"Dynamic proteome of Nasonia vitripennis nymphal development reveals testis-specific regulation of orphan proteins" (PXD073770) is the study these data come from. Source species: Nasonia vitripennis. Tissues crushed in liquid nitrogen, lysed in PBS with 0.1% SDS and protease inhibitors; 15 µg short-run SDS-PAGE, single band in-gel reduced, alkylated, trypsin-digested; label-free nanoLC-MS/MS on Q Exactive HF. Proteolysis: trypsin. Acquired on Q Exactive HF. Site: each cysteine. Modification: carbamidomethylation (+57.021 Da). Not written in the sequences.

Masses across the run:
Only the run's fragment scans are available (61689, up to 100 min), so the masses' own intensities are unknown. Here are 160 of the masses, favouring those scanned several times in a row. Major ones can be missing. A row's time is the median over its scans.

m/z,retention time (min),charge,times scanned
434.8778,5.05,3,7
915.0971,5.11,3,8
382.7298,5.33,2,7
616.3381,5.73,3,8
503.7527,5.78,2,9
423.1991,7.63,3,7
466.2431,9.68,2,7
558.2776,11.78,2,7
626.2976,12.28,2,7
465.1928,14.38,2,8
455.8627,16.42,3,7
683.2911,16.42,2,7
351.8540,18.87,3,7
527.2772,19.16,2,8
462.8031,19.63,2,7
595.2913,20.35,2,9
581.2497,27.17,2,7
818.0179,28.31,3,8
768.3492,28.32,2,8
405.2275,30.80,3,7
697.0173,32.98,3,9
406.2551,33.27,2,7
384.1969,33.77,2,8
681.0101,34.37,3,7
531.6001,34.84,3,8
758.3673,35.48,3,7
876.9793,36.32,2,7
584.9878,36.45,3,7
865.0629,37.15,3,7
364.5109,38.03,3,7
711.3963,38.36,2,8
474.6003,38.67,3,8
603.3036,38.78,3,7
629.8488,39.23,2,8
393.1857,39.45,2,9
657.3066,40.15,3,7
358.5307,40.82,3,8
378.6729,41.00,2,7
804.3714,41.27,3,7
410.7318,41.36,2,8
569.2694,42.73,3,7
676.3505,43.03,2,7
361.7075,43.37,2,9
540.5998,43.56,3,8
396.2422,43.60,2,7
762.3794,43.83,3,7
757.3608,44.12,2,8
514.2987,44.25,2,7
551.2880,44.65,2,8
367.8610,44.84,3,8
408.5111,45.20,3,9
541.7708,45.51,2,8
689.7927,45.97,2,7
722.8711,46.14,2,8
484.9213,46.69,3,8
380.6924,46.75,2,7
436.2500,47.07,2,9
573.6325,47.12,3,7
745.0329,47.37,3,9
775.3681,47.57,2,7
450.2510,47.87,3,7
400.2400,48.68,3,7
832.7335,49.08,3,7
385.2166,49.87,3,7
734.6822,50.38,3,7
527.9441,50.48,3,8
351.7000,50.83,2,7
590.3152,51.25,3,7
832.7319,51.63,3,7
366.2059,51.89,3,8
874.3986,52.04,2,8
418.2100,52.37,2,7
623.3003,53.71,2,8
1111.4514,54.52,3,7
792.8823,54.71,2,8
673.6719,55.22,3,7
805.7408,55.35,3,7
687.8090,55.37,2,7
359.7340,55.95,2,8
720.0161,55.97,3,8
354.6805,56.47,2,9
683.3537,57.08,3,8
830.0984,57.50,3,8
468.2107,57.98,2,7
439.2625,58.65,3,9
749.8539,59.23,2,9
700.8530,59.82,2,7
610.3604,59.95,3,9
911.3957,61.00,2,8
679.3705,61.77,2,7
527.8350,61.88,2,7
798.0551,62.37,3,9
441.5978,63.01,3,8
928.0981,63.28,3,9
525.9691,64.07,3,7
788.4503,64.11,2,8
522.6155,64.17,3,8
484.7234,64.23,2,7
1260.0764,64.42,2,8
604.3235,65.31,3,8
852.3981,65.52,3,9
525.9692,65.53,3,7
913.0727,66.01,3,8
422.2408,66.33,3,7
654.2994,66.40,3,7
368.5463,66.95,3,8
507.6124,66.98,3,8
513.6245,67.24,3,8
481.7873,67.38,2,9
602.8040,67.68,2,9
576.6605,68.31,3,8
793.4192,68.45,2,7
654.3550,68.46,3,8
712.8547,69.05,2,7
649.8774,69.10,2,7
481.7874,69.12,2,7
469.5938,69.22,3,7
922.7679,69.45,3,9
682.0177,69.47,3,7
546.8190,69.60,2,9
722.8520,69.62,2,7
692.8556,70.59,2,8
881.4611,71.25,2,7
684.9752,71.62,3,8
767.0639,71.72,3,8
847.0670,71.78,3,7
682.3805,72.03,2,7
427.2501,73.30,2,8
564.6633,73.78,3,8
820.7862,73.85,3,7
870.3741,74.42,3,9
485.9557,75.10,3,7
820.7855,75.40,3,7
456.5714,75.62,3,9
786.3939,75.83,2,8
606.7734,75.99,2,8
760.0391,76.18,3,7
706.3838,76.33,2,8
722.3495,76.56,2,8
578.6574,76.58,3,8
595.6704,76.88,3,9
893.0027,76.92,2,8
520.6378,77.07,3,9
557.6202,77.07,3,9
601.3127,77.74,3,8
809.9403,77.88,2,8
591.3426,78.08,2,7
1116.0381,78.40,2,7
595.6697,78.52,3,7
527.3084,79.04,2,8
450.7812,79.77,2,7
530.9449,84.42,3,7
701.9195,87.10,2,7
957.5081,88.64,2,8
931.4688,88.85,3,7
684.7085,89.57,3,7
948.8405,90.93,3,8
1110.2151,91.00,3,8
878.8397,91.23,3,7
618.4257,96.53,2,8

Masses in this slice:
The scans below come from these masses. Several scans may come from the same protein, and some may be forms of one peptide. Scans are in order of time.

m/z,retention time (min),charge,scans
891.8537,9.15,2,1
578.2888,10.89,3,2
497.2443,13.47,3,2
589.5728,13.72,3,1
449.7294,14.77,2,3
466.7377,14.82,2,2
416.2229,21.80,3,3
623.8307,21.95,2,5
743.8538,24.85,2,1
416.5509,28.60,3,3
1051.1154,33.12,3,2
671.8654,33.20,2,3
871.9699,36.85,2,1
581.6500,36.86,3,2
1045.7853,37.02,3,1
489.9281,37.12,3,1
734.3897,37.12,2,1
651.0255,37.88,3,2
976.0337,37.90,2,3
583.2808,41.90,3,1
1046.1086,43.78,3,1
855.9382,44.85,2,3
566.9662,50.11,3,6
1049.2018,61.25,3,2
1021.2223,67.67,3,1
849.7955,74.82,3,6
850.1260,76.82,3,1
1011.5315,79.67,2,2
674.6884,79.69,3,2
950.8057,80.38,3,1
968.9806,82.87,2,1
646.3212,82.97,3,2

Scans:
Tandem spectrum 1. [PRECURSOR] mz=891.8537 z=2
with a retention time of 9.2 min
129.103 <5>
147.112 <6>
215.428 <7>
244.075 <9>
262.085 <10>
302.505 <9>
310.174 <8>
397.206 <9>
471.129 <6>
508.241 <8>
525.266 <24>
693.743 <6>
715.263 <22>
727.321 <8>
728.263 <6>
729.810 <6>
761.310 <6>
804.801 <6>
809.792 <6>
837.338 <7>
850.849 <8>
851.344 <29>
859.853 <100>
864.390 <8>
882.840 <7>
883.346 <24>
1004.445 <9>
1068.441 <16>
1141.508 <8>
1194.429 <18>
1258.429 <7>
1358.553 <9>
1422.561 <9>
Annotated peaks:
- 147.112: y1
- 310.174: y2
- 397.206: y3
- 525.266: y4
- 727.321: y6
- 864.390: y7
- 1068.441: y9
- 1422.561: y12
- 761.310: y13^2
- 262.085: b2
- 715.263: b6
- 1258.429: b11
- 693.743: b12^2
- 129.103: y1-18
- 508.241: y4-17
- 1004.445: y9-64
- 1358.553: y12-64
- 244.075: b2-18
- 1194.429: b11-64
- 728.263: b13-18^2
- 809.792: b14-18^2
- 859.853: p-64^2
- 882.840: p-18^2
- 883.346: p-17^2
Leading candidate: CTVGCHGM[Oxidation]HSDQSYK [almost certain, 99%]

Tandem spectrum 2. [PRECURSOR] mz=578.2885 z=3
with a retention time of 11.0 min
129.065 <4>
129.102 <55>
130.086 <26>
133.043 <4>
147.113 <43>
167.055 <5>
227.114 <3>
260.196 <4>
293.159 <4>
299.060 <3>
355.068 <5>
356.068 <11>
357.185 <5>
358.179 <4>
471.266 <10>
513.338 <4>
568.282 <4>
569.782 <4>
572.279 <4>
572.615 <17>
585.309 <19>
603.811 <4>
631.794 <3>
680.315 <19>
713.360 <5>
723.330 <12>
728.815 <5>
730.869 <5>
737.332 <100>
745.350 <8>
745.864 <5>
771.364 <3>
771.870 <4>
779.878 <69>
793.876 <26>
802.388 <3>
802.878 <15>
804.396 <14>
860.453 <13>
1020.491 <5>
Annotated peaks:
- 147.113: y1
- 260.196: y2
- 860.453: y7
- 1020.491: y8
- 631.794: y10^2
- 745.350: y12^2
- 358.179: b3
- 471.266: b4
- 585.309: b5
- 293.159: b5^2
- 713.360: b6
- 357.185: b6^2
- 680.315: b11^2
- 737.332: b12^2
- 793.876: b13^2
- 129.102: y1-18
- 130.086: y1-17
- 227.114: b2-17
- 568.282: b5-17
- 728.815: b12-17^2
- 572.279: p-18^3
- 572.615: p-17^3
- 133.043: imm C(cam)
Leading candidate: SRNLNQCSNRENIK [almost certain, 99%]

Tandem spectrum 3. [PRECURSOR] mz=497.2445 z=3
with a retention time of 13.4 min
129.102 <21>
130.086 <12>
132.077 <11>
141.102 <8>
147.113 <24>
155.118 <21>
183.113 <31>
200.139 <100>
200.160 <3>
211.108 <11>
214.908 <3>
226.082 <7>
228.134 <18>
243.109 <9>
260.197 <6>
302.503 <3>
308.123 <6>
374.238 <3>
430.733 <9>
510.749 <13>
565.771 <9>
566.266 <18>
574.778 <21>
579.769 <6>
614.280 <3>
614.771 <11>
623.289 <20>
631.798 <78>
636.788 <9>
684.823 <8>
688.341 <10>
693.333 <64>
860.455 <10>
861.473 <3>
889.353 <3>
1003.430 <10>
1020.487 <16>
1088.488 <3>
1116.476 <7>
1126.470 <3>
Compared with scan 2, this peptide measures about 243.13 Da lighter. Shared peaks include scan 2's y1, y2, y7, y8 and y10^2. Shifted by that mass: that scan's b4 to 228.134 (b2 here).
Annotated peaks:
- 147.113: y1
- 260.197: y2
- 374.238: y3
- 860.455: y7
- 430.733: y7^2
- 1020.487: y8
- 510.749: y8^2
- 574.778: y9^2
- 631.798: y10^2
- 688.341: y11^2
- 228.134: b2
- 1116.476: b9
- 129.102: y1-18
- 130.086: y1-17
- 565.771: y9-18^2
- 566.266: y9-17^2
- 623.289: y10-17^2
- 211.108: b2-17
- 200.139: a2
- 1088.488: a9
- 243.109: int. NQ
Leading candidate: NLNQCSNRENIK [almost certain, 99%]

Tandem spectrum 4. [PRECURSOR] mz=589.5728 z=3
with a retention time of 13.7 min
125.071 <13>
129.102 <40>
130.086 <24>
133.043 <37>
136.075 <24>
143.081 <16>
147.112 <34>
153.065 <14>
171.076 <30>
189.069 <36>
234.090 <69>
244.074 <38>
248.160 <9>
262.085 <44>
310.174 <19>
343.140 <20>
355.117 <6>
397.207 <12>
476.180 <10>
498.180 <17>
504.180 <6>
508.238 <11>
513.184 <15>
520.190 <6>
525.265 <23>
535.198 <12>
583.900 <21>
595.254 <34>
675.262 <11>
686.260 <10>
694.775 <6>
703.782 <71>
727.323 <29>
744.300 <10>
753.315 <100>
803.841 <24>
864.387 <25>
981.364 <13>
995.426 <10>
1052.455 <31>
Relative to scan 1, this peptide measures about 16.00 Da lighter. Recurring here: scan 1's b2, y1, y2, y3, y4, y6 and y7. Shifted by that mass, divided by the ion's charge: that scan's y13^2 to 753.315.
Annotated peaks:
- 147.112: y1
- 310.174: y2
- 397.207: y3
- 525.265: y4
- 727.323: y6
- 864.387: y7
- 995.426: y8
- 595.254: y10^2
- 703.782: y12^2
- 753.315: y13^2
- 803.841: y14^2
- 262.085: b2
- 129.102: y1-18
- 130.086: y1-17
- 508.238: y4-17
- 694.775: y12-18^2
- 244.074: b2-18
- 343.140: b3-18
- 133.043: a1
- 234.090: a2
- 583.900: p-17^3
- 189.069: int. GM
- 355.117: int. GCH
- 136.075: imm Y
Leading candidate: CTVGCHGMHSDQSYK [almost certain, 99%]

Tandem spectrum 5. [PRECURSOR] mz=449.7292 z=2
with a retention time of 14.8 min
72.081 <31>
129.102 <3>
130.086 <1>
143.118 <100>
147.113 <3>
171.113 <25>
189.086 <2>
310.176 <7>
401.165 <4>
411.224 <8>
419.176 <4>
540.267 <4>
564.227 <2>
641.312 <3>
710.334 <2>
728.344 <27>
Annotated peaks:
- 147.113: y1
- 310.176: y2
- 411.224: y3
- 540.267: y4
- 641.312: y5
- 728.344: y6
- 171.113: b2
- 129.102: y1-18
- 130.086: y1-17
- 710.334: y6-18
- 143.118: a2
- 189.086: int. ST
- 419.176: int. STET
- 72.081: imm V
Leading candidate: AVSTETYK [almost certain, 99%]

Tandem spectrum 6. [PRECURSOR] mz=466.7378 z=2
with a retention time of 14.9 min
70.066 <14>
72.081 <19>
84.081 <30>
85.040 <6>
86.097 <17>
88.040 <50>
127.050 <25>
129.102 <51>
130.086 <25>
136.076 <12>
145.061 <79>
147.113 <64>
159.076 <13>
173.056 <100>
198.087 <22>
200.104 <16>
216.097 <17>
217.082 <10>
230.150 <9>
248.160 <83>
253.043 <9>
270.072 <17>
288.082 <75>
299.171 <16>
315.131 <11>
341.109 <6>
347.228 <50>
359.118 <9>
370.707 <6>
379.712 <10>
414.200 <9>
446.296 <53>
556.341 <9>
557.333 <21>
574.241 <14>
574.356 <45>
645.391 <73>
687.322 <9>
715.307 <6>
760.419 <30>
Annotated peaks:
- 147.113: y1
- 248.160: y2
- 347.228: y3
- 446.296: y4
- 574.356: y5
- 645.391: y6
- 760.419: y7
- 173.056: b2
- 288.082: b3
- 359.118: b4
- 129.102: y1-18
- 130.086: y1-17
- 230.150: y2-18
- 556.341: y5-18
- 557.333: y5-17
- 270.072: b3-18
- 341.109: b4-18
- 88.040: a1
- 145.061: a2
- 200.104: int. AQ
- 299.171: int. AQV
- 315.131: int. DAQ
- 414.200: int. DAQV
- 72.081: imm V
- 84.081: imm K-17
Leading candidate: DGDAQVVTK [almost certain, 99%]

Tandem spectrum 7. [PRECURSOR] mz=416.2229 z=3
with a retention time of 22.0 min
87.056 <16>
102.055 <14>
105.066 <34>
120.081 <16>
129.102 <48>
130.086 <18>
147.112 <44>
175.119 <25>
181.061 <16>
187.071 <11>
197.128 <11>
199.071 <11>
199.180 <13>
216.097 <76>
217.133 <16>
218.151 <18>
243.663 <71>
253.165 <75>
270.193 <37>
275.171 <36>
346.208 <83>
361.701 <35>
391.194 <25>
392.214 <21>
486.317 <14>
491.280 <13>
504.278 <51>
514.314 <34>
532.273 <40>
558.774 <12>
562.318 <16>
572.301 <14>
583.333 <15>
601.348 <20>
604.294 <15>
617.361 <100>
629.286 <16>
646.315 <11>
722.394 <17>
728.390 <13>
Annotated peaks:
- 147.112: y1
- 218.151: y2
- 275.171: y3
- 346.208: y4
- 532.273: y6
- 646.315: y7
- 270.193: b2
- 514.314: b4
- 601.348: b5
- 129.102: y1-18
- 130.086: y1-17
- 629.286: y7-17
- 558.774: y11-17^2
- 253.165: b2-17
- 175.119: b3-18^2
- 583.333: b5-18
- 486.317: a4
- 187.071: int. GE
- 87.056: imm N
- 102.055: imm E
- 120.081: imm F
Leading candidate: LRPFSNGEAGAK [almost certain, 99%]

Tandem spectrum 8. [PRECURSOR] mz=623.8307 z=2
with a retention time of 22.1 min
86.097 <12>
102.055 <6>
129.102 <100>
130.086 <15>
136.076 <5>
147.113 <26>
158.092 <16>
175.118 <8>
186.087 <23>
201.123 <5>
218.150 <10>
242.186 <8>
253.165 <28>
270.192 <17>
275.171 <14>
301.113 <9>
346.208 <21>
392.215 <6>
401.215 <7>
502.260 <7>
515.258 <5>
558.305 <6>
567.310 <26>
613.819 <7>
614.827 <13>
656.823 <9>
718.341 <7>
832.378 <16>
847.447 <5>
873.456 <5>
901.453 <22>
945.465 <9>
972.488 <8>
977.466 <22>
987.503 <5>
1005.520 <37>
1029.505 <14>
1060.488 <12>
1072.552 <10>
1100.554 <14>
Same neutral mass as scan 7, in a different charge state and at about the same time. The peaks in common include that scan's b2, y1, y2, y3 and y4.
Annotated peaks:
- 147.113: y1
- 218.150: y2
- 275.171: y3
- 346.208: y4
- 977.466: y10
- 270.192: b2
- 901.453: b8
- 972.488: b9
- 1029.505: b10
- 515.258: b10^2
- 1100.554: b11
- 129.102: y1-18
- 130.086: y1-17
- 201.123: y2-17
- 253.165: b2-17
- 873.456: a8
- 1072.552: a11
- 614.827: p-18^2
- 301.113: int. NGE
- 86.097: imm L/I
- 102.055: imm E
Leading candidate: LRPFSNGEAGAK [highly likely, 90%]

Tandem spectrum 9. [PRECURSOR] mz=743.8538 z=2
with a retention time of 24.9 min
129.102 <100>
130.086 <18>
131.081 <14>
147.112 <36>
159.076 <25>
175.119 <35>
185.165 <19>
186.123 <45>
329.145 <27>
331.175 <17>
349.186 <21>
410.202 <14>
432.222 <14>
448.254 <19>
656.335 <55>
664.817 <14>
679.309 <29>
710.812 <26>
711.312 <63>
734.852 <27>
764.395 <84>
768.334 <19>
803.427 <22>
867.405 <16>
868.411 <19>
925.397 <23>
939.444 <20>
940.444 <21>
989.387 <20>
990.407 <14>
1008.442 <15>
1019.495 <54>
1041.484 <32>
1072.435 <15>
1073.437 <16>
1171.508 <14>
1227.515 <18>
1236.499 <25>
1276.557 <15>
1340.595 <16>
Annotated peaks:
- 147.112: y1
- 803.427: y8
- 1041.484: y10
- 664.817: y13^2
- 159.076: b2
- 1227.515: b13
- 1340.595: b14
- 129.102: y1-18
- 130.086: y1-17
- 329.145: b4-18
- 131.081: a2
- 734.852: p-18^2
Leading candidate: SASTVSEGQGEATLK + a sodium ion in place of a proton (+21.982 Da) (site open) [about even, 40%]

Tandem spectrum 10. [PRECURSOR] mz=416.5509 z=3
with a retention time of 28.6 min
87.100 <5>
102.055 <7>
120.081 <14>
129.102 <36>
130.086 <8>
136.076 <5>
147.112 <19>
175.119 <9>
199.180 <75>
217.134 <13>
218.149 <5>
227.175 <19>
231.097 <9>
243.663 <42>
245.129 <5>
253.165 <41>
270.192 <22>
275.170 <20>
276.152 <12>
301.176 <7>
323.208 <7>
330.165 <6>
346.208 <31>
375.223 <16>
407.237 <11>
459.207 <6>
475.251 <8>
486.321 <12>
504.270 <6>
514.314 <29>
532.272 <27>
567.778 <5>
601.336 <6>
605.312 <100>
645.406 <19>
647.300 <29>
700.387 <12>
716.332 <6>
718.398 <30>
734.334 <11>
Relative to scan 7, the neutral mass is about 0.98 Da heavier. Recurring here: that scan's b2, b4, y1, y2, y3, y4 and y6. Moved by the same mass: that scan's y7 to 647.300.
Annotated peaks:
- 147.112: y1
- 218.149: y2
- 275.170: y3
- 346.208: y4
- 475.251: y5
- 532.272: y6
- 647.300: y7
- 734.334: y8
- 567.778: y11^2
- 270.192: b2
- 514.314: b4
- 301.176: b5^2
- 129.102: y1-18
- 130.086: y1-17
- 253.165: b2-17
- 175.119: b3-18^2
- 486.321: a4
- 102.055: imm E
- 120.081: imm F
Leading candidate: LRPFSN[Deamidated]GEAGAK [almost certain, 99%]

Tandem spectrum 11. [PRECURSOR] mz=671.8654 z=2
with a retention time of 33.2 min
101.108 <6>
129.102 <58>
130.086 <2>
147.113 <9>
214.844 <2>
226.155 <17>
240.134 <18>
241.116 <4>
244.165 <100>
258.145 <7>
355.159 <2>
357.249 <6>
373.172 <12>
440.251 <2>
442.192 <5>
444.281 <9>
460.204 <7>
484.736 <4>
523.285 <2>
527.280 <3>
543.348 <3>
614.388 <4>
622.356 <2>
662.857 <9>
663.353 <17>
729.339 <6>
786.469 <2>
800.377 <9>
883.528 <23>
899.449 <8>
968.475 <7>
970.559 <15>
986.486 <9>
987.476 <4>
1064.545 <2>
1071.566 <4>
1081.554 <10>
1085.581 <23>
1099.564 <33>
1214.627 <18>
Annotated peaks:
- 147.113: y1
- 244.165: y2
- 357.249: y3
- 444.281: y4
- 543.348: y5
- 614.388: y6
- 786.469: y8
- 883.528: y9
- 970.559: y10
- 1085.581: y11
- 1214.627: y12
- 258.145: b2
- 373.172: b3
- 460.204: b4
- 729.339: b7
- 800.377: b8
- 899.449: b9
- 986.486: b10
- 1099.564: b11
- 129.102: y1-18
- 130.086: y1-17
- 226.155: y2-18
- 240.134: b2-18
- 241.116: b2-17
- 355.159: b3-18
- 442.192: b4-18
- 968.475: b10-18
- 484.736: b10-18^2
- 1081.554: b11-18
- 101.108: a1
- 1071.566: a11
- 662.857: p-18^2
- 663.353: p-17^2
- 440.251: int. PTAAV
- 527.280: int. PTAAVS
Leading candidate: KEDSPTAAVSLPK [almost certain, 99%]

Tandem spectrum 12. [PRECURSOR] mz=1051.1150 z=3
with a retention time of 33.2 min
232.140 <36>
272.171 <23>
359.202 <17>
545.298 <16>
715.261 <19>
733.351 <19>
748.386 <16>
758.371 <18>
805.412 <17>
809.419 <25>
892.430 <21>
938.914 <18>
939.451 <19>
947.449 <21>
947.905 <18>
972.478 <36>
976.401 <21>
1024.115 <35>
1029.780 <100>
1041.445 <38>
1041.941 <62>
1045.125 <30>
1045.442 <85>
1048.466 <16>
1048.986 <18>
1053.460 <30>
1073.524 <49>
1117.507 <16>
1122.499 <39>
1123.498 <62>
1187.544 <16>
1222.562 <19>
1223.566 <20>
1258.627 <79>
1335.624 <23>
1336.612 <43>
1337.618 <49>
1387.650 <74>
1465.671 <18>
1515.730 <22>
Annotated peaks:
- 232.140: y2
- 545.298: y5
- 809.419: y7
- 972.478: y8
- 1073.524: y9
- 1258.627: y11
- 1387.650: y12
- 1515.730: y13
- 758.371: y13^2
- 947.449: y16^2
- 1048.466: y18^2
- 715.261: b6
- 1029.780: p-64^3
- 1045.125: p-18^3
- 1045.442: p-17^3
Leading candidate: CTVGCHGM[Oxidation]HSDQSYKEGQTYTYALEGR [highly likely, 90%]

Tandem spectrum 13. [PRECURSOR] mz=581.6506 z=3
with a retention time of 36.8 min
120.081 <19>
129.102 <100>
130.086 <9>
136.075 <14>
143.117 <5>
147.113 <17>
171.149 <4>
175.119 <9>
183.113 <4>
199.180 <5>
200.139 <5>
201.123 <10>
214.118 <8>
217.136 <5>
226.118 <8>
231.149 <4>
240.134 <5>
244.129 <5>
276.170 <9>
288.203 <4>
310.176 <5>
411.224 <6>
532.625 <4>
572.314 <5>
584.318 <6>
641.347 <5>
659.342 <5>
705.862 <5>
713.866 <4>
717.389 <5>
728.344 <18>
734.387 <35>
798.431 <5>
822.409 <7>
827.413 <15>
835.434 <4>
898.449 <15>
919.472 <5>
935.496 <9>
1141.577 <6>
Against scan 5, the neutral mass is about 844.49 Da heavier. Recurring here: that scan's y1, y2, y3 and y6.
Annotated peaks:
- 147.113: y1
- 310.176: y2
- 411.224: y3
- 728.344: y6
- 827.413: y7
- 898.449: y8
- 1141.577: y10
- 734.387: y14^2
- 798.431: y15^2
- 532.625: y15^3
- 276.170: b2
- 717.389: b7
- 129.102: y1-18
- 130.086: y1-17
- 200.139: int. KA
- 214.118: int. GGV
- 244.129: int. DK
- 120.081: imm F
- 136.075: imm Y
Leading candidate: FKGGVLDKAVSTETYK [almost certain, 99%]

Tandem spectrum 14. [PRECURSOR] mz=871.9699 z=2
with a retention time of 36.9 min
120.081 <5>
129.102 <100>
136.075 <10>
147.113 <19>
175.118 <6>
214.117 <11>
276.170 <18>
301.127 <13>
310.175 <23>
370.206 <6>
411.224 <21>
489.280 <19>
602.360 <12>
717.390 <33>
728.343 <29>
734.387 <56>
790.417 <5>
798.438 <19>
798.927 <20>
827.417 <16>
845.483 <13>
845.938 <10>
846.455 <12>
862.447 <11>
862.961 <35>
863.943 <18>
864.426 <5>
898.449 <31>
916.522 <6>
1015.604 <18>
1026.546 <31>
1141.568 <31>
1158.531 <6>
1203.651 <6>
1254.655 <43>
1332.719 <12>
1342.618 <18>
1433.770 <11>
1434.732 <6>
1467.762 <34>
Same neutral mass as scan 13, in a different charge state and at about the same time. Recurring here: that scan's y2, y3, y6, y7, y8, y10, y14^2 and y15^2.
Annotated peaks:
- 147.113: y1
- 310.175: y2
- 411.224: y3
- 728.343: y6
- 827.417: y7
- 898.449: y8
- 1026.546: y9
- 1141.568: y10
- 1254.655: y11
- 1467.762: y14
- 734.387: y14^2
- 798.438: y15^2
- 276.170: b2
- 489.280: b5
- 602.360: b6
- 717.390: b7
- 845.483: b8
- 916.522: b9
- 1015.604: b10
- 1332.719: b13
- 1433.770: b14
- 129.102: y1-18
- 862.961: p-18^2
- 214.117: int. GGV
- 120.081: imm F
- 136.075: imm Y
Leading candidate: FKGGVLDKAVSTETYK [almost certain, 99%]

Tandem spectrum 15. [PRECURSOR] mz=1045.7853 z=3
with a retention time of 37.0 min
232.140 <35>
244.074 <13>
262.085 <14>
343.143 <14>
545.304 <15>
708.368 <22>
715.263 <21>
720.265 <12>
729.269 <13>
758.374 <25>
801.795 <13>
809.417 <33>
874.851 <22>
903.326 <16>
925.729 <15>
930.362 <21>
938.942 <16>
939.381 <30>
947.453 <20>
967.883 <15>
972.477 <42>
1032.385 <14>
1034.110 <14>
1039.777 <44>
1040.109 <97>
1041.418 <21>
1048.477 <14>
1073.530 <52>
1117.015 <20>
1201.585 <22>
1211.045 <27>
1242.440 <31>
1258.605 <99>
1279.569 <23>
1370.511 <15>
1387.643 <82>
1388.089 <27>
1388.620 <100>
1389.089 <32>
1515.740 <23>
Against scan 12, this peptide measures about 15.99 Da lighter. Shared peaks include that scan's y8, y9, y11, y12, y13, y13^2, y16^2 and y18^2.
Annotated peaks:
- 232.140: y2
- 545.304: y5
- 708.368: y6
- 809.417: y7
- 972.477: y8
- 1073.530: y9
- 1201.585: y10
- 1258.605: y11
- 1387.643: y12
- 1515.740: y13
- 758.374: y13^2
- 947.453: y16^2
- 1048.477: y18^2
- 1117.015: y19^2
- 1211.045: y21^2
- 1279.569: y22^2
- 925.729: y24^3
- 262.085: b2
- 715.263: b6
- 903.326: b8
- 1242.440: b11
- 1370.511: b12
- 729.269: b13^2
- 874.851: b15^2
- 939.381: b16^2
- 967.883: b17^2
- 1388.089: b24^2
- 938.942: y16-17^2
- 244.074: b2-18
- 343.143: b3-18
- 720.265: b13-18^2
- 801.795: b14-18^2
- 930.362: b16-18^2
- 1039.777: p-18^3
- 1040.109: p-17^3
Leading candidate: CTVGCHGMHSDQSYKEGQTYTYALEGR [almost certain, 99%]

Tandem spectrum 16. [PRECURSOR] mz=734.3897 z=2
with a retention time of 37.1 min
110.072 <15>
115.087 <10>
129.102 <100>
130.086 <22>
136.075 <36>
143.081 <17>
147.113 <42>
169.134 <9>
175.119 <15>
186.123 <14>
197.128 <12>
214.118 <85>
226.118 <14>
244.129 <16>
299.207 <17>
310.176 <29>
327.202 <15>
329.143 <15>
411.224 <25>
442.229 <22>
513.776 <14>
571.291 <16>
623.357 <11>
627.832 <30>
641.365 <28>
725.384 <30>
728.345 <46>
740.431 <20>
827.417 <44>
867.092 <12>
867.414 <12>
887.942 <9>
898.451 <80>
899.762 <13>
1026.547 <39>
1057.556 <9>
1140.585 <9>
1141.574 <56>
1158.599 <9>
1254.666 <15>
Against scan 14, the neutral mass is about 275.16 Da lighter. The peaks in common include that scan's y2, y3, y6, y7, y8, y9, y10 and y11. Shifted by that mass: that scan's b5 to 214.118 (b3 here), b6 to 327.202 (b4 here), b7 to 442.229 (b5 here), b9 to 641.365 (b7 here), b10 to 740.431 (b8 here).
Annotated peaks:
- 147.113: y1
- 310.176: y2
- 411.224: y3
- 728.345: y6
- 827.417: y7
- 898.451: y8
- 1026.547: y9
- 513.776: y9^2
- 1141.574: y10
- 571.291: y10^2
- 1254.666: y11
- 627.832: y11^2
- 214.118: b3
- 327.202: b4
- 442.229: b5
- 641.365: b7
- 740.431: b8
- 1057.556: b11
- 1158.599: b12
- 129.102: y1-18
- 130.086: y1-17
- 623.357: b7-18
- 1140.585: b12-18
- 186.123: a3
- 299.207: a4
- 725.384: p-18^2
- 244.129: int. DK
- 136.075: imm Y
Leading candidate: GGVLDKAVSTETYK [almost certain, 99%]

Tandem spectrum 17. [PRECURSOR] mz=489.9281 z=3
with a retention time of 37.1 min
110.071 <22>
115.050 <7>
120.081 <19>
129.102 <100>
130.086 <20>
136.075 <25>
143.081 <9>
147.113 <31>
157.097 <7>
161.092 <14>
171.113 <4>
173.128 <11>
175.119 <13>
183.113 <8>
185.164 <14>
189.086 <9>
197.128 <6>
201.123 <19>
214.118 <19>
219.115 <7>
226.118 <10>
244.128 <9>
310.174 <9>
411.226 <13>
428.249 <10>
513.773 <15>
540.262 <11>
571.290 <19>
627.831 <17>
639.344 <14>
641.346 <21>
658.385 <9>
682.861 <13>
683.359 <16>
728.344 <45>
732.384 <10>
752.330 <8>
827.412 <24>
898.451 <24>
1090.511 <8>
Same neutral mass as scan 16, in a different charge state and at about the same time. Recurring here: scan 16's y2, y3, y6, y7, y8, y9^2, y10^2 and y11^2.
Annotated peaks:
- 147.113: y1
- 310.174: y2
- 411.226: y3
- 540.262: y4
- 728.344: y6
- 827.412: y7
- 898.451: y8
- 513.773: y9^2
- 571.290: y10^2
- 627.831: y11^2
- 115.050: b2
- 214.118: b3
- 129.102: y1-18
- 130.086: y1-17
- 157.097: int. GV
- 161.092: int. ST-28
- 171.113: int. AV
- 189.086: int. ST
- 244.128: int. DK
- 428.249: int. LDKA
- 136.075: imm Y
Leading candidate: GGVLDKAVSTETYK [almost certain, 99%]

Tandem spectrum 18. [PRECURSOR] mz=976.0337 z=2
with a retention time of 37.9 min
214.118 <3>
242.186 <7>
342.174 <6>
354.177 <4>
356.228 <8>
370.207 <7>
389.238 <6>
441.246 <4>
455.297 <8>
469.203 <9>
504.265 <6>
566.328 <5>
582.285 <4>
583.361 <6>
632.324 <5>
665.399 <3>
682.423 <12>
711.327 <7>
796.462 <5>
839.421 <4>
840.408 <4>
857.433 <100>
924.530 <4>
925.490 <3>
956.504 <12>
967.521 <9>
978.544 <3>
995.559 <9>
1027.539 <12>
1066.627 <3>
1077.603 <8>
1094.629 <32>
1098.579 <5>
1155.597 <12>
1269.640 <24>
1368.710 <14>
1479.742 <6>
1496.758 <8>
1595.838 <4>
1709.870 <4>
Annotated peaks:
- 389.238: y3
- 504.265: y4
- 632.324: y5
- 857.433: y7
- 956.504: y8
- 1027.539: y9
- 1098.579: y10
- 1155.597: y11
- 1269.640: y12
- 1368.710: y13
- 1496.758: y14
- 1595.838: y15
- 1709.870: y16
- 242.186: b2
- 356.228: b3
- 455.297: b4
- 682.423: b6
- 796.462: b7
- 924.530: b9
- 995.559: b10
- 1094.629: b11
- 839.421: y7-18
- 840.408: y7-17
- 1479.742: y14-17
- 566.328: b5-17
- 665.399: b6-17
- 1077.603: b11-17
- 1066.627: a11
- 967.521: p-17^2
- 214.118: int. NV
- 342.174: int. NVQ
- 354.177: int. PQQ
- 441.246: int. NVQV
- 469.203: int. PQQD
- 582.285: int. PQQDL
- 711.327: int. PQQDLE
Leading candidate: LKNVQVNGAAVPQQDLEK [almost certain, 99%]

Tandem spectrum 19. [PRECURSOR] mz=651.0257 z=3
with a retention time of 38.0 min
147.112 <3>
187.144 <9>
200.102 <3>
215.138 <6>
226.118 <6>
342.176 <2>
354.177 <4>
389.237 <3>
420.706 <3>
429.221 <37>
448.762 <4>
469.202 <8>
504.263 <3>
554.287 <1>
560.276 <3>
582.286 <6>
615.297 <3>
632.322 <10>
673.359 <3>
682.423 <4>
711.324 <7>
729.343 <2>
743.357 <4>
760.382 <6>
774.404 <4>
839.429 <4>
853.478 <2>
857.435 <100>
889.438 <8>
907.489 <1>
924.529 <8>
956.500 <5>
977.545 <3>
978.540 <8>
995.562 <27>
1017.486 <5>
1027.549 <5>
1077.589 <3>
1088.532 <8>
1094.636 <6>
The same neutral mass as scan 18, in a different charge state and at about the same time. The peaks in common include scan 18's b10, b11, y3, y4, y5, y7, y8 and y9.
Annotated peaks:
- 147.112: y1
- 389.237: y3
- 504.263: y4
- 632.322: y5
- 760.382: y6
- 857.435: y7
- 429.221: y7^2
- 956.500: y8
- 1027.549: y9
- 682.423: b6
- 853.478: b8
- 924.529: b9
- 995.562: b10
- 1094.636: b11
- 615.297: y5-17
- 743.357: y6-17
- 839.429: y7-18
- 420.706: y7-17^2
- 907.489: b9-17
- 977.545: b10-18
- 978.540: b10-17
- 1077.589: b11-17
- 200.102: int. GAA
- 226.118: int. PQ
- 342.176: int. NVQ
- 354.177: int. PQQ
- 469.202: int. PQQD
- 582.286: int. PQQDL
- 711.324: int. PQQDLE
Leading candidate: LKNVQVNGAAVPQQDLEK [almost certain, 99%]
Likely interfering peptide: TLAQDTLEANAR, charge 2, m/z 651.84; its peaks: b2 215.138, y5 560.276, y6 673.359, y7 774.404, y8 889.438, y10 1088.532

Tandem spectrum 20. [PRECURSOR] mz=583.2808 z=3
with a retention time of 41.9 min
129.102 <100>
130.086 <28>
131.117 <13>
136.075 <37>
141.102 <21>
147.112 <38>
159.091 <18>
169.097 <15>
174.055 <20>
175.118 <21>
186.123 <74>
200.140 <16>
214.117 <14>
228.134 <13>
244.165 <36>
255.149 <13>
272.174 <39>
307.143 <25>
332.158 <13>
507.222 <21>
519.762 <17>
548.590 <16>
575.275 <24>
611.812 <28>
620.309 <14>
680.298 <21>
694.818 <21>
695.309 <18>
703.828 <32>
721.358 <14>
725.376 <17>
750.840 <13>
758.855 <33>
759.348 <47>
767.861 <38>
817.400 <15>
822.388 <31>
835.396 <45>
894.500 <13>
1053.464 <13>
Annotated peaks:
- 147.112: y1
- 703.828: y13^2
- 767.861: y14^2
- 817.400: y15^2
- 214.117: b2
- 129.102: y1-18
- 130.086: y1-17
- 694.818: y13-18^2
- 695.309: y13-17^2
- 758.855: y14-18^2
- 759.348: y14-17^2
- 186.123: a2
Leading candidate: NVQVNGAAVPQQDLEK with a calcium ion in place of two protons (+37.947 Da); the site is not settled [about even, 40%]

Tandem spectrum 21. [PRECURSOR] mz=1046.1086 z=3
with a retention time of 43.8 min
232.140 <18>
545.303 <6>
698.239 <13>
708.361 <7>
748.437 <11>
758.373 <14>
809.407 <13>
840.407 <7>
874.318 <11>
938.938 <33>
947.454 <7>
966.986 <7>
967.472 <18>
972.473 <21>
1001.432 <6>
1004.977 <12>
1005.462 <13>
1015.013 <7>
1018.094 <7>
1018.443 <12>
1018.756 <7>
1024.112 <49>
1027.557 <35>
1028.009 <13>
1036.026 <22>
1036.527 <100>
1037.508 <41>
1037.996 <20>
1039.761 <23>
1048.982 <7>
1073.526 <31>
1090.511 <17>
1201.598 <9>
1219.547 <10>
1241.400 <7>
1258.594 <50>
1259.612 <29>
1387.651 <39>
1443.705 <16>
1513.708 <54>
Annotated peaks:
- 232.140: y2
- 545.303: y5
- 708.361: y6
- 809.407: y7
- 972.473: y8
- 1073.526: y9
- 1201.598: y10
- 1258.594: y11
- 1387.651: y12
- 758.373: y13^2
- 1005.462: y17^2
- 1048.982: y18^2
- 938.938: y16-18^2
Leading candidate: CTVGCHGMHSDQ[Deamidated]SYKEGQTYTYALEGR [about even, 40%] / CTVGCHGMHSDQSYKEGQTYTYALEGR as its M+1 isotope [less likely, 35%]

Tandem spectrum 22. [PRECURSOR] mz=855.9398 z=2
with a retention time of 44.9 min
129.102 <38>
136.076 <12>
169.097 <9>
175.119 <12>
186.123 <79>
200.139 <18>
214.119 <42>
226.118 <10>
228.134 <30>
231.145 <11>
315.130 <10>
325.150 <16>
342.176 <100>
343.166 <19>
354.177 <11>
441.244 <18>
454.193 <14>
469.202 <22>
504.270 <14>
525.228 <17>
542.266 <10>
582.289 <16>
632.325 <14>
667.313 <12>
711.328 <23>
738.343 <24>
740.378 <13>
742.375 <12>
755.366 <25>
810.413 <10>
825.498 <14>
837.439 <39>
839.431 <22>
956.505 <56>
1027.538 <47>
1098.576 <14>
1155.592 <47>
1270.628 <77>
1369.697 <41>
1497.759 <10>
Compared with scan 18, the neutral mass is about 240.19 Da lighter. The peaks in common include that scan's y4, y5, y8, y9, y10 and y11. Moved by the same mass: scan 18's b10 to 755.366 (b8 here).
Annotated peaks:
- 504.270: y4
- 632.325: y5
- 956.505: y8
- 1027.538: y9
- 1098.576: y10
- 1155.592: y11
- 1270.628: y12
- 1369.697: y13
- 1497.759: y14
- 214.119: b2
- 342.176: b3
- 441.244: b4
- 755.366: b8
- 129.102: y1-18
- 742.375: y6-18
- 839.431: y7-18
- 740.378: y14-18^2
- 325.150: b3-17
- 667.313: b7-17
- 738.343: b8-17
- 186.123: a2
- 200.139: int. VQ-28
- 226.118: int. PQ
- 228.134: int. VQ
- 315.130: int. N[Deamidated]GAA
- 354.177: int. PQQ
- 469.202: int. PQQD
- 582.289: int. PQQDL
- 711.328: int. PQQDLE
Leading candidate: NVQVN[Deamidated]GAAVPQQDLEK [almost certain, 99%]

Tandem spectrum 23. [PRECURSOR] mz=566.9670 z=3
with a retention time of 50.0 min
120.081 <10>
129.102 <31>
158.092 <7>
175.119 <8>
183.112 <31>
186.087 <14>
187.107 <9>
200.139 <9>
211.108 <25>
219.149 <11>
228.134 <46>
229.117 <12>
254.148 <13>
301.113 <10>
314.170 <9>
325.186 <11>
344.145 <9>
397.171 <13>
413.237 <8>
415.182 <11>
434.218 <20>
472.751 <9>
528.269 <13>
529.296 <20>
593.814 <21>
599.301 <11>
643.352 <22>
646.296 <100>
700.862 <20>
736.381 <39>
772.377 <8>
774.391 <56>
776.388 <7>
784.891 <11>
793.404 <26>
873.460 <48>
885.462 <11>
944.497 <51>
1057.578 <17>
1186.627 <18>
Annotated peaks:
- 175.119: y1
- 434.218: y3
- 646.296: y5
- 774.391: y6
- 873.460: y7
- 944.497: y8
- 472.751: y8^2
- 1057.578: y9
- 529.296: y9^2
- 1186.627: y10
- 593.814: y10^2
- 643.352: y11^2
- 700.862: y12^2
- 736.381: y13^2
- 793.404: y14^2
- 228.134: b2
- 158.092: y1-17
- 784.891: y14-17^2
- 211.108: b2-17
- 397.171: b4-17
- 200.139: a2
- 186.087: int. NA
- 229.117: int. VE
- 301.113: int. NAD
- 314.170: int. ELA
- 344.145: int. DVE
- 413.237: int. VELA
- 415.182: int. ADVE
Leading candidate: LNADVELAVKPDCVR [almost certain, 99%]

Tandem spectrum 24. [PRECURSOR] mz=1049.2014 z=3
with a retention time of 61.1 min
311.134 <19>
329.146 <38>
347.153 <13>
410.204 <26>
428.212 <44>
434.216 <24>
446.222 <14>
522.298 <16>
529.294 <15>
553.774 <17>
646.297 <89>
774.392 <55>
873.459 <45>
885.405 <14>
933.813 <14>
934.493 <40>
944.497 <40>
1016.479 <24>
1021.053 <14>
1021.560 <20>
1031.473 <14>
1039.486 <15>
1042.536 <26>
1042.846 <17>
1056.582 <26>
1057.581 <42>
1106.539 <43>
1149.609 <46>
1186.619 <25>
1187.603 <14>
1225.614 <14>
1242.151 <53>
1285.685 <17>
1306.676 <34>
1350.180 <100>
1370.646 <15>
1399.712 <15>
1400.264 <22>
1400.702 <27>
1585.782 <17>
Annotated peaks:
- 434.216: y3
- 646.297: y5
- 774.392: y6
- 873.459: y7
- 944.497: y8
- 1057.581: y9
- 529.294: y9^2
- 1186.619: y10
- 1285.685: y11
- 1400.702: y12
- 1585.782: y14
- 1021.053: y18^2
- 1056.582: y19^2
- 1149.609: y21^2
- 1242.151: y23^2
- 1306.676: y24^2
- 1350.180: y25^2
- 1399.712: y26^2
- 347.153: b4
- 446.222: b5
- 329.146: b4-18
- 428.212: b5-18
- 1042.846: p-18^3
- 1021.560: y18^2 M+1
Leading candidate: SASTVSEGQGEATLKLNADVELAVKPDCVR as its M+1 isotope [almost certain, 99%]

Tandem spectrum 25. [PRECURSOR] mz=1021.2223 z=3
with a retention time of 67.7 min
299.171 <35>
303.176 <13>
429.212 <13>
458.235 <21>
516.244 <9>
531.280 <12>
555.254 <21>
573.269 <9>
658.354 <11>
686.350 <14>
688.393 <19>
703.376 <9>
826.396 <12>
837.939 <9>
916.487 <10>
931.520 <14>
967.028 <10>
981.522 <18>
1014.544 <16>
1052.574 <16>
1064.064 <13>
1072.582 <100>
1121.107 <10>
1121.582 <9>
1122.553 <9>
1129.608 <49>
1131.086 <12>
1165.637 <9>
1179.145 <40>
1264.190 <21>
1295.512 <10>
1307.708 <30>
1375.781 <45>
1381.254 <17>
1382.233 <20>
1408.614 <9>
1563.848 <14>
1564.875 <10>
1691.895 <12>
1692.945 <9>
Annotated peaks:
- 303.176: y2
- 531.280: y4
- 981.522: y8
- 1052.574: y9
- 1165.637: y10
- 1375.781: y12
- 688.393: y12^2
- 1563.848: y14
- 1691.895: y15
- 931.520: y17^2
- 967.028: y18^2
- 1072.582: y20^2
- 1129.608: y21^2
- 1179.145: y22^2
- 1264.190: y24^2
- 1307.708: y25^2
- 1381.254: y26^2
- 299.171: b3
- 703.376: b7
- 916.487: b9
- 837.939: y15-17^2
- 1064.064: y20-17^2
- 1121.107: y21-17^2
- 429.212: b4-17
- 516.244: b5-17
- 573.269: b6-17
- 686.350: b7-17
- 1014.544: p-18^3
Leading candidate: QGLFSGIVNPNAGIQSTPIIAGHQKVEQR as its M+2 isotope [almost certain, 99%]

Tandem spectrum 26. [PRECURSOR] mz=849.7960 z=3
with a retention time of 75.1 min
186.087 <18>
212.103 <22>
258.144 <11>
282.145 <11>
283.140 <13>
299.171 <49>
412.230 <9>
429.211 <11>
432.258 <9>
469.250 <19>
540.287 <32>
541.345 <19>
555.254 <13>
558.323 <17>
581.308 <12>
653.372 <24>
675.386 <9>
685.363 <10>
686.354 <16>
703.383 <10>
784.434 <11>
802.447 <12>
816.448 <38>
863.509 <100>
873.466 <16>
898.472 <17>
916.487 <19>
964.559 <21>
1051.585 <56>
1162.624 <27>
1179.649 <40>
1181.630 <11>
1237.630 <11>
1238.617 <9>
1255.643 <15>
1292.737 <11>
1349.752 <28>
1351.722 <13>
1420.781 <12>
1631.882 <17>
Annotated peaks:
- 412.230: y3
- 469.250: y4
- 540.287: y5
- 653.372: y6
- 863.509: y8
- 432.258: y8^2
- 964.559: y9
- 1051.585: y10
- 1179.649: y11
- 1292.737: y12
- 1349.752: y13
- 675.386: y13^2
- 1420.781: y14
- 1631.882: y16
- 816.448: y16^2
- 873.466: y17^2
- 186.087: b2
- 299.171: b3
- 703.383: b7
- 802.447: b8
- 916.487: b9
- 1255.643: b13
- 258.144: y2-17
- 1162.624: y11-17
- 282.145: b3-17
- 429.211: b4-17
- 685.363: b7-18
- 686.354: b7-17
- 784.434: b8-18
- 898.472: b9-18
- 1237.630: b13-18
- 1238.617: b13-17
- 212.103: int. NP
- 283.140: int. PNA
Leading candidate: QGLFSGIVNPNAGIQSTPIIAGHQK [almost certain, 99%]

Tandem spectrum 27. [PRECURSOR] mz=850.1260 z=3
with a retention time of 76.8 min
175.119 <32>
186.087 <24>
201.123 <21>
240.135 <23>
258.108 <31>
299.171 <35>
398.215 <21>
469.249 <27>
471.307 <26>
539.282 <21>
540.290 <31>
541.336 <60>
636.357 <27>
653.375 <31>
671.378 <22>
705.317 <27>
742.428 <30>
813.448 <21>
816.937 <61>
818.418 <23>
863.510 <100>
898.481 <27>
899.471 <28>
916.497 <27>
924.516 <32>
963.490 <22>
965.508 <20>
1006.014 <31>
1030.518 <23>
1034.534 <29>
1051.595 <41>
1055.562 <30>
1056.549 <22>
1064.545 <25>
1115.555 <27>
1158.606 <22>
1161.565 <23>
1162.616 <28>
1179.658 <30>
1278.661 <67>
Compared with scan 26, the neutral mass is about 0.99 Da heavier. Shared peaks include scan 26's b3, b9, y4, y5, y6, y8, y10 and y11. Shifted by that mass, divided by the ion's charge: scan 26's y16^2 to 816.937.
Annotated peaks:
- 469.249: y4
- 540.290: y5
- 653.375: y6
- 863.510: y8
- 1051.595: y10
- 1179.658: y11
- 816.937: y16^2
- 186.087: b2
- 299.171: b3
- 916.497: b9
- 636.357: y6-17
- 1162.616: y11-17
- 898.481: b9-18
- 899.471: b9-17
Leading candidate: QGLFSGIVNPN[Deamidated]AGIQSTPIIAGHQK [more likely than not, 75%] / QGLFSGIVNPNAGIQSTPIIAGHQK as its M+1 isotope [less likely, 5%]

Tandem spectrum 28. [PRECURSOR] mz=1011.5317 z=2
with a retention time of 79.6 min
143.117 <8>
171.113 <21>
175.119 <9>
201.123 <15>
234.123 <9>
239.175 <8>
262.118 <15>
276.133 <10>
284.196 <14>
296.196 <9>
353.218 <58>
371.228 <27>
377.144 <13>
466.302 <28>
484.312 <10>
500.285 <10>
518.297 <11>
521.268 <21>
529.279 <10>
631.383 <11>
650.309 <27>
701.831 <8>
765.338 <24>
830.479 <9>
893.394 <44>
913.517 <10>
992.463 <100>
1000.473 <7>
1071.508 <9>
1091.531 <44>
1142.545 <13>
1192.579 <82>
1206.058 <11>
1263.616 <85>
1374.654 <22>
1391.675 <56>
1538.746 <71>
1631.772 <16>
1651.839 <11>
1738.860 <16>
Annotated peaks:
- 175.119: y1
- 521.268: y5
- 650.309: y6
- 765.338: y7
- 893.394: y8
- 992.463: y9
- 1091.531: y10
- 1192.579: y11
- 1263.616: y12
- 1391.675: y13
- 1538.746: y14
- 1651.839: y15
- 1738.860: y16
- 171.113: b2
- 284.196: b3
- 371.228: b4
- 484.312: b5
- 631.383: b6
- 830.479: b8
- 1374.654: y13-17
- 353.218: b4-18
- 466.302: b5-18
- 913.517: b9-18
- 143.117: a2
- 201.123: int. IS
- 276.133: int. FQ
Leading candidate: AVISLFQATVVQDEGSTTR [almost certain, 99%]

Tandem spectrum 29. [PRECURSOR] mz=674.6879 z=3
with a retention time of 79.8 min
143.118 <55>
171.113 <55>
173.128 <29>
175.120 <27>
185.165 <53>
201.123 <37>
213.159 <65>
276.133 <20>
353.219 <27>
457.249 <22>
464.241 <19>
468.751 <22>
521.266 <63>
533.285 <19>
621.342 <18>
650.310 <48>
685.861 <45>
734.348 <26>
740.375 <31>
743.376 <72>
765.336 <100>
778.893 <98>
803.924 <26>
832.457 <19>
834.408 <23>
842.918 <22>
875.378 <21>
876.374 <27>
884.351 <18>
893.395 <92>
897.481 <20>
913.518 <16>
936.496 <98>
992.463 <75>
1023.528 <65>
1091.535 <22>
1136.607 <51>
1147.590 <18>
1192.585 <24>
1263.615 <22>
The same neutral mass as scan 28, in a different charge state and at about the same time. Shared peaks include scan 28's y5, y6, y7, y8, y9, y10, y11 and y12.
Annotated peaks:
- 175.120: y1
- 464.241: y4
- 521.266: y5
- 650.310: y6
- 765.336: y7
- 893.395: y8
- 992.463: y9
- 1091.535: y10
- 1192.585: y11
- 1263.615: y12
- 171.113: b2
- 875.378: y8-18
- 876.374: y8-17
- 353.219: b4-18
- 913.518: b9-18
- 143.118: a2
- 173.128: int. IS-28
- 185.165: int. VI-28
- 201.123: int. IS
- 213.159: int. VI
- 276.133: int. FQ
Leading candidate: AVISLFQATVVQDEGSTTR [almost certain, 99%]

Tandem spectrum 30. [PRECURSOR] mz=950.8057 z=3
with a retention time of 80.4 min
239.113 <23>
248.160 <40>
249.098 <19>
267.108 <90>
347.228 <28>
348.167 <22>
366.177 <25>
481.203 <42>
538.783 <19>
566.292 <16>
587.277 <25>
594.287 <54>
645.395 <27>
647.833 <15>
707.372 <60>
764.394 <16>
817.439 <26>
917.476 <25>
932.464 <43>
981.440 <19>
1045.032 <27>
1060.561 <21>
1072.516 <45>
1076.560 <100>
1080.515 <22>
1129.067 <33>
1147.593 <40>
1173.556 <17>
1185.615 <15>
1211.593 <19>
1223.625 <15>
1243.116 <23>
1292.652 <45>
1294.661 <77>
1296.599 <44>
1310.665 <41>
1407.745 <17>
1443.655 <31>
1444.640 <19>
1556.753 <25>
Against scan 6, the neutral mass is about 1917.93 Da heavier. The peaks in common include that scan's y2, y3 and y6.
Annotated peaks:
- 248.160: y2
- 347.228: y3
- 645.395: y6
- 817.439: y8
- 932.464: y9
- 1060.561: y10
- 1147.593: y11
- 1294.661: y12
- 647.833: y12^2
- 1407.745: y13
- 1072.516: y20^2
- 1129.067: y21^2
- 1243.116: y23^2
- 1292.652: y24^2
- 267.108: b2
- 366.177: b3
- 481.203: b4
- 594.287: b5
- 707.372: b6
- 764.394: b7
- 981.440: b9
- 1080.515: b10
- 1443.655: b13
- 249.098: b2-18
- 348.167: b3-18
- 239.113: a2
- 566.292: a5
Leading candidate: HEVDILGGCVTDFIFSKDGDAQVVTK [almost certain, 99%]

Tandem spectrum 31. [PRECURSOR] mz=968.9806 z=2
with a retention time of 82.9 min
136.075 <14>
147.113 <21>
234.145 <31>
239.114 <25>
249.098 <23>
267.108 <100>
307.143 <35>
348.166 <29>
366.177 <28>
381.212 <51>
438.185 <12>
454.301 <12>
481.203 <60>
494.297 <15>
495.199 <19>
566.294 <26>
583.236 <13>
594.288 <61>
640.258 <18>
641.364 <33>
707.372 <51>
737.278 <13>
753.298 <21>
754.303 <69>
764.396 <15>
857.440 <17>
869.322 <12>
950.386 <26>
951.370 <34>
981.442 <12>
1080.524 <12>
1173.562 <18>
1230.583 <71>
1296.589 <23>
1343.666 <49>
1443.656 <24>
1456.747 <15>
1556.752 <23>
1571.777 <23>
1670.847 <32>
Compared with scan 30, this peptide measures about 913.45 Da lighter. The peaks in common include that scan's b3, b4, b5, b6, b7, b9, b10 and b13. Moved by the same mass: scan 30's y10 to 147.113 (y1 here), y11 to 234.145 (y2 here), y12 to 381.212 (y3 here), y13 to 494.297 (y4 here).
Annotated peaks:
- 147.113: y1
- 234.145: y2
- 381.212: y3
- 494.297: y4
- 641.364: y5
- 857.440: y7
- 1173.562: y10
- 1230.583: y11
- 1343.666: y12
- 1456.747: y13
- 1571.777: y14
- 1670.847: y15
- 267.108: b2
- 366.177: b3
- 481.203: b4
- 594.288: b5
- 707.372: b6
- 764.396: b7
- 981.442: b9
- 1080.524: b10
- 1296.589: b12
- 1443.656: b13
- 1556.752: b14
- 249.098: b2-18
- 348.166: b3-18
- 239.114: a2
- 566.294: a5
Leading candidate: HEVDILGGCVTDFIFSK [almost certain, 99%]

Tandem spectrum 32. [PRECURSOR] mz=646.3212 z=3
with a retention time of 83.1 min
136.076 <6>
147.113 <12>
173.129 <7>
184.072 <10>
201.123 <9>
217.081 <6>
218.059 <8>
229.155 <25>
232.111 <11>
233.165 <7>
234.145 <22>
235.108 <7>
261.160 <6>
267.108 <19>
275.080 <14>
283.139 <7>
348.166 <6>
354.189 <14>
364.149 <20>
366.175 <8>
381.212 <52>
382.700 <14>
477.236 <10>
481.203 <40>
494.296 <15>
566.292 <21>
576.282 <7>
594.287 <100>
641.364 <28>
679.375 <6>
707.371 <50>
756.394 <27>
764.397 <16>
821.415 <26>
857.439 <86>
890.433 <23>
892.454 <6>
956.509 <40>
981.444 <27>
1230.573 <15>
The same neutral mass as scan 31, in a different charge state and at about the same time. Recurring here: scan 31's b9, y1, y2, y3, y4, y5, y7 and y11.
Annotated peaks:
- 147.113: y1
- 234.145: y2
- 381.212: y3
- 494.296: y4
- 641.364: y5
- 756.394: y6
- 857.439: y7
- 956.509: y8
- 1230.573: y11
- 267.108: b2
- 366.175: b3
- 481.203: b4
- 594.287: b5
- 707.371: b6
- 354.189: b6^2
- 764.397: b7
- 382.700: b7^2
- 821.415: b8
- 981.444: b9
- 348.166: b3-18
- 576.282: b5-18
- 566.292: a5
- 679.375: a6
- 173.129: int. VT-28
- 201.123: int. VT
- 217.081: int. TD
- 218.059: int. GC
- 233.165: int. FI-28
- 235.108: int. FS
- 261.160: int. FI
- 275.080: int. GGC
- 364.149: int. TDF
- 477.236: int. TDFI
Leading candidate: HEVDILGGCVTDFIFSK [almost certain, 99%]

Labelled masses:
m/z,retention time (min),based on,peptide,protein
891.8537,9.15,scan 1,CTVGCHGM[Oxidation]HSDQSYK,Apolipophorins (A0A7M7G5E8)
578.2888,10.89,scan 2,SRNLNQCSNRENIK,Apolipophorins (A0A7M7G5E8)
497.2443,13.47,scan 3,NLNQCSNRENIK,Apolipophorins (A0A7M7G5E8)
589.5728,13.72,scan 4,CTVGCHGMHSDQSYK,Apolipophorins (A0A7M7G5E8)
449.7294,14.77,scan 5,AVSTETYK,Apolipophorins (A0A7M7G5E8)
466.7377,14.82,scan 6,DGDAQVVTK,Apolipophorins (A0A7M7G5E8)
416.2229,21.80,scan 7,LRPFSNGEAGAK,Apolipophorins (A0A7M7G5E8)
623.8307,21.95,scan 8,LRPFSNGEAGAK,Apolipophorins (A0A7M7G5E8)
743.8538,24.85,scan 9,SASTVSEGQGEATLK with a sodium ion in place of a proton (+21.982 Da); the site is not settled (only a guess),"Apolipophorins (A0A7M7G5E8), if the peptide is right"
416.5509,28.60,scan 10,LRPFSN[Deamidated]GEAGAK,Apolipophorins (A0A7M7G5E8)
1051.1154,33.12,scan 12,CTVGCHGM[Oxidation]HSDQSYKEGQTYTYALEGR,Apolipophorins (A0A7M7G5E8)
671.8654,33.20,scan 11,KEDSPTAAVSLPK,Apolipophorins (A0A7M7G5E8)
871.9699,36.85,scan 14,FKGGVLDKAVSTETYK,Apolipophorins (A0A7M7G5E8)
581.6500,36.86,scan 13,FKGGVLDKAVSTETYK,Apolipophorins (A0A7M7G5E8)
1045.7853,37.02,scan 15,CTVGCHGMHSDQSYKEGQTYTYALEGR,Apolipophorins (A0A7M7G5E8)
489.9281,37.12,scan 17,GGVLDKAVSTETYK,Apolipophorins (A0A7M7G5E8)
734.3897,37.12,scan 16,GGVLDKAVSTETYK,Apolipophorins (A0A7M7G5E8)
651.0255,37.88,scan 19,LKNVQVNGAAVPQQDLEK,Apolipophorins (A0A7M7G5E8)
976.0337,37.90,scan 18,LKNVQVNGAAVPQQDLEK,Apolipophorins (A0A7M7G5E8)
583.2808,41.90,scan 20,NVQVNGAAVPQQDLEK + a calcium ion in place of two protons (+37.947 Da) (site open) (only a guess),"Apolipophorins (A0A7M7G5E8), if the peptide is right"
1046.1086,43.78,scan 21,CTVGCHGMHSDQ[Deamidated]SYKEGQTYTYALEGR (only a guess),"Apolipophorins (A0A7M7G5E8), if the peptide is right"
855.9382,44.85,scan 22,NVQVN[Deamidated]GAAVPQQDLEK,Apolipophorins (A0A7M7G5E8)
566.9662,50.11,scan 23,LNADVELAVKPDCVR,Apolipophorins (A0A7M7G5E8)
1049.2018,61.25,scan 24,SASTVSEGQGEATLKLNADVELAVKPDCVR as its M+1 isotope,Apolipophorins (A0A7M7G5E8)
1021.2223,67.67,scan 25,QGLFSGIVNPNAGIQSTPIIAGHQKVEQR as its M+2 isotope,Apolipophorins (A0A7M7G5E8)
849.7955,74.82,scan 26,QGLFSGIVNPNAGIQSTPIIAGHQK,Apolipophorins (A0A7M7G5E8)
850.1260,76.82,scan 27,QGLFSGIVNPN[Deamidated]AGIQSTPIIAGHQK (uncertain),"Apolipophorins (A0A7M7G5E8), if the peptide is right"
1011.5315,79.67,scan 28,AVISLFQATVVQDEGSTTR,Apolipophorins (A0A7M7G5E8)
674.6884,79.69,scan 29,AVISLFQATVVQDEGSTTR,Apolipophorins (A0A7M7G5E8)
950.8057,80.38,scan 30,HEVDILGGCVTDFIFSKDGDAQVVTK,Apolipophorins (A0A7M7G5E8)
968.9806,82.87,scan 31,HEVDILGGCVTDFIFSK,Apolipophorins (A0A7M7G5E8)
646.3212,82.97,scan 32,HEVDILGGCVTDFIFSK,Apolipophorins (A0A7M7G5E8)

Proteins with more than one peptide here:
- Scans 1, 2, 3, 4, 5, 6, 7, 8, 10, 11, 12, 13, 14, 15, 16, 17, 18, 19, 22, 23, 24, 25, 26, 28, 29, 30, 31 and 32: 19 peptides of Apolipophorins (100120378, A0A7M7G5E8). These scans cover residues 29-85, 89-106, 138-253 and 266-278 of its 3385 residues. Scans 9, 20, 21 and 27 may belong here too.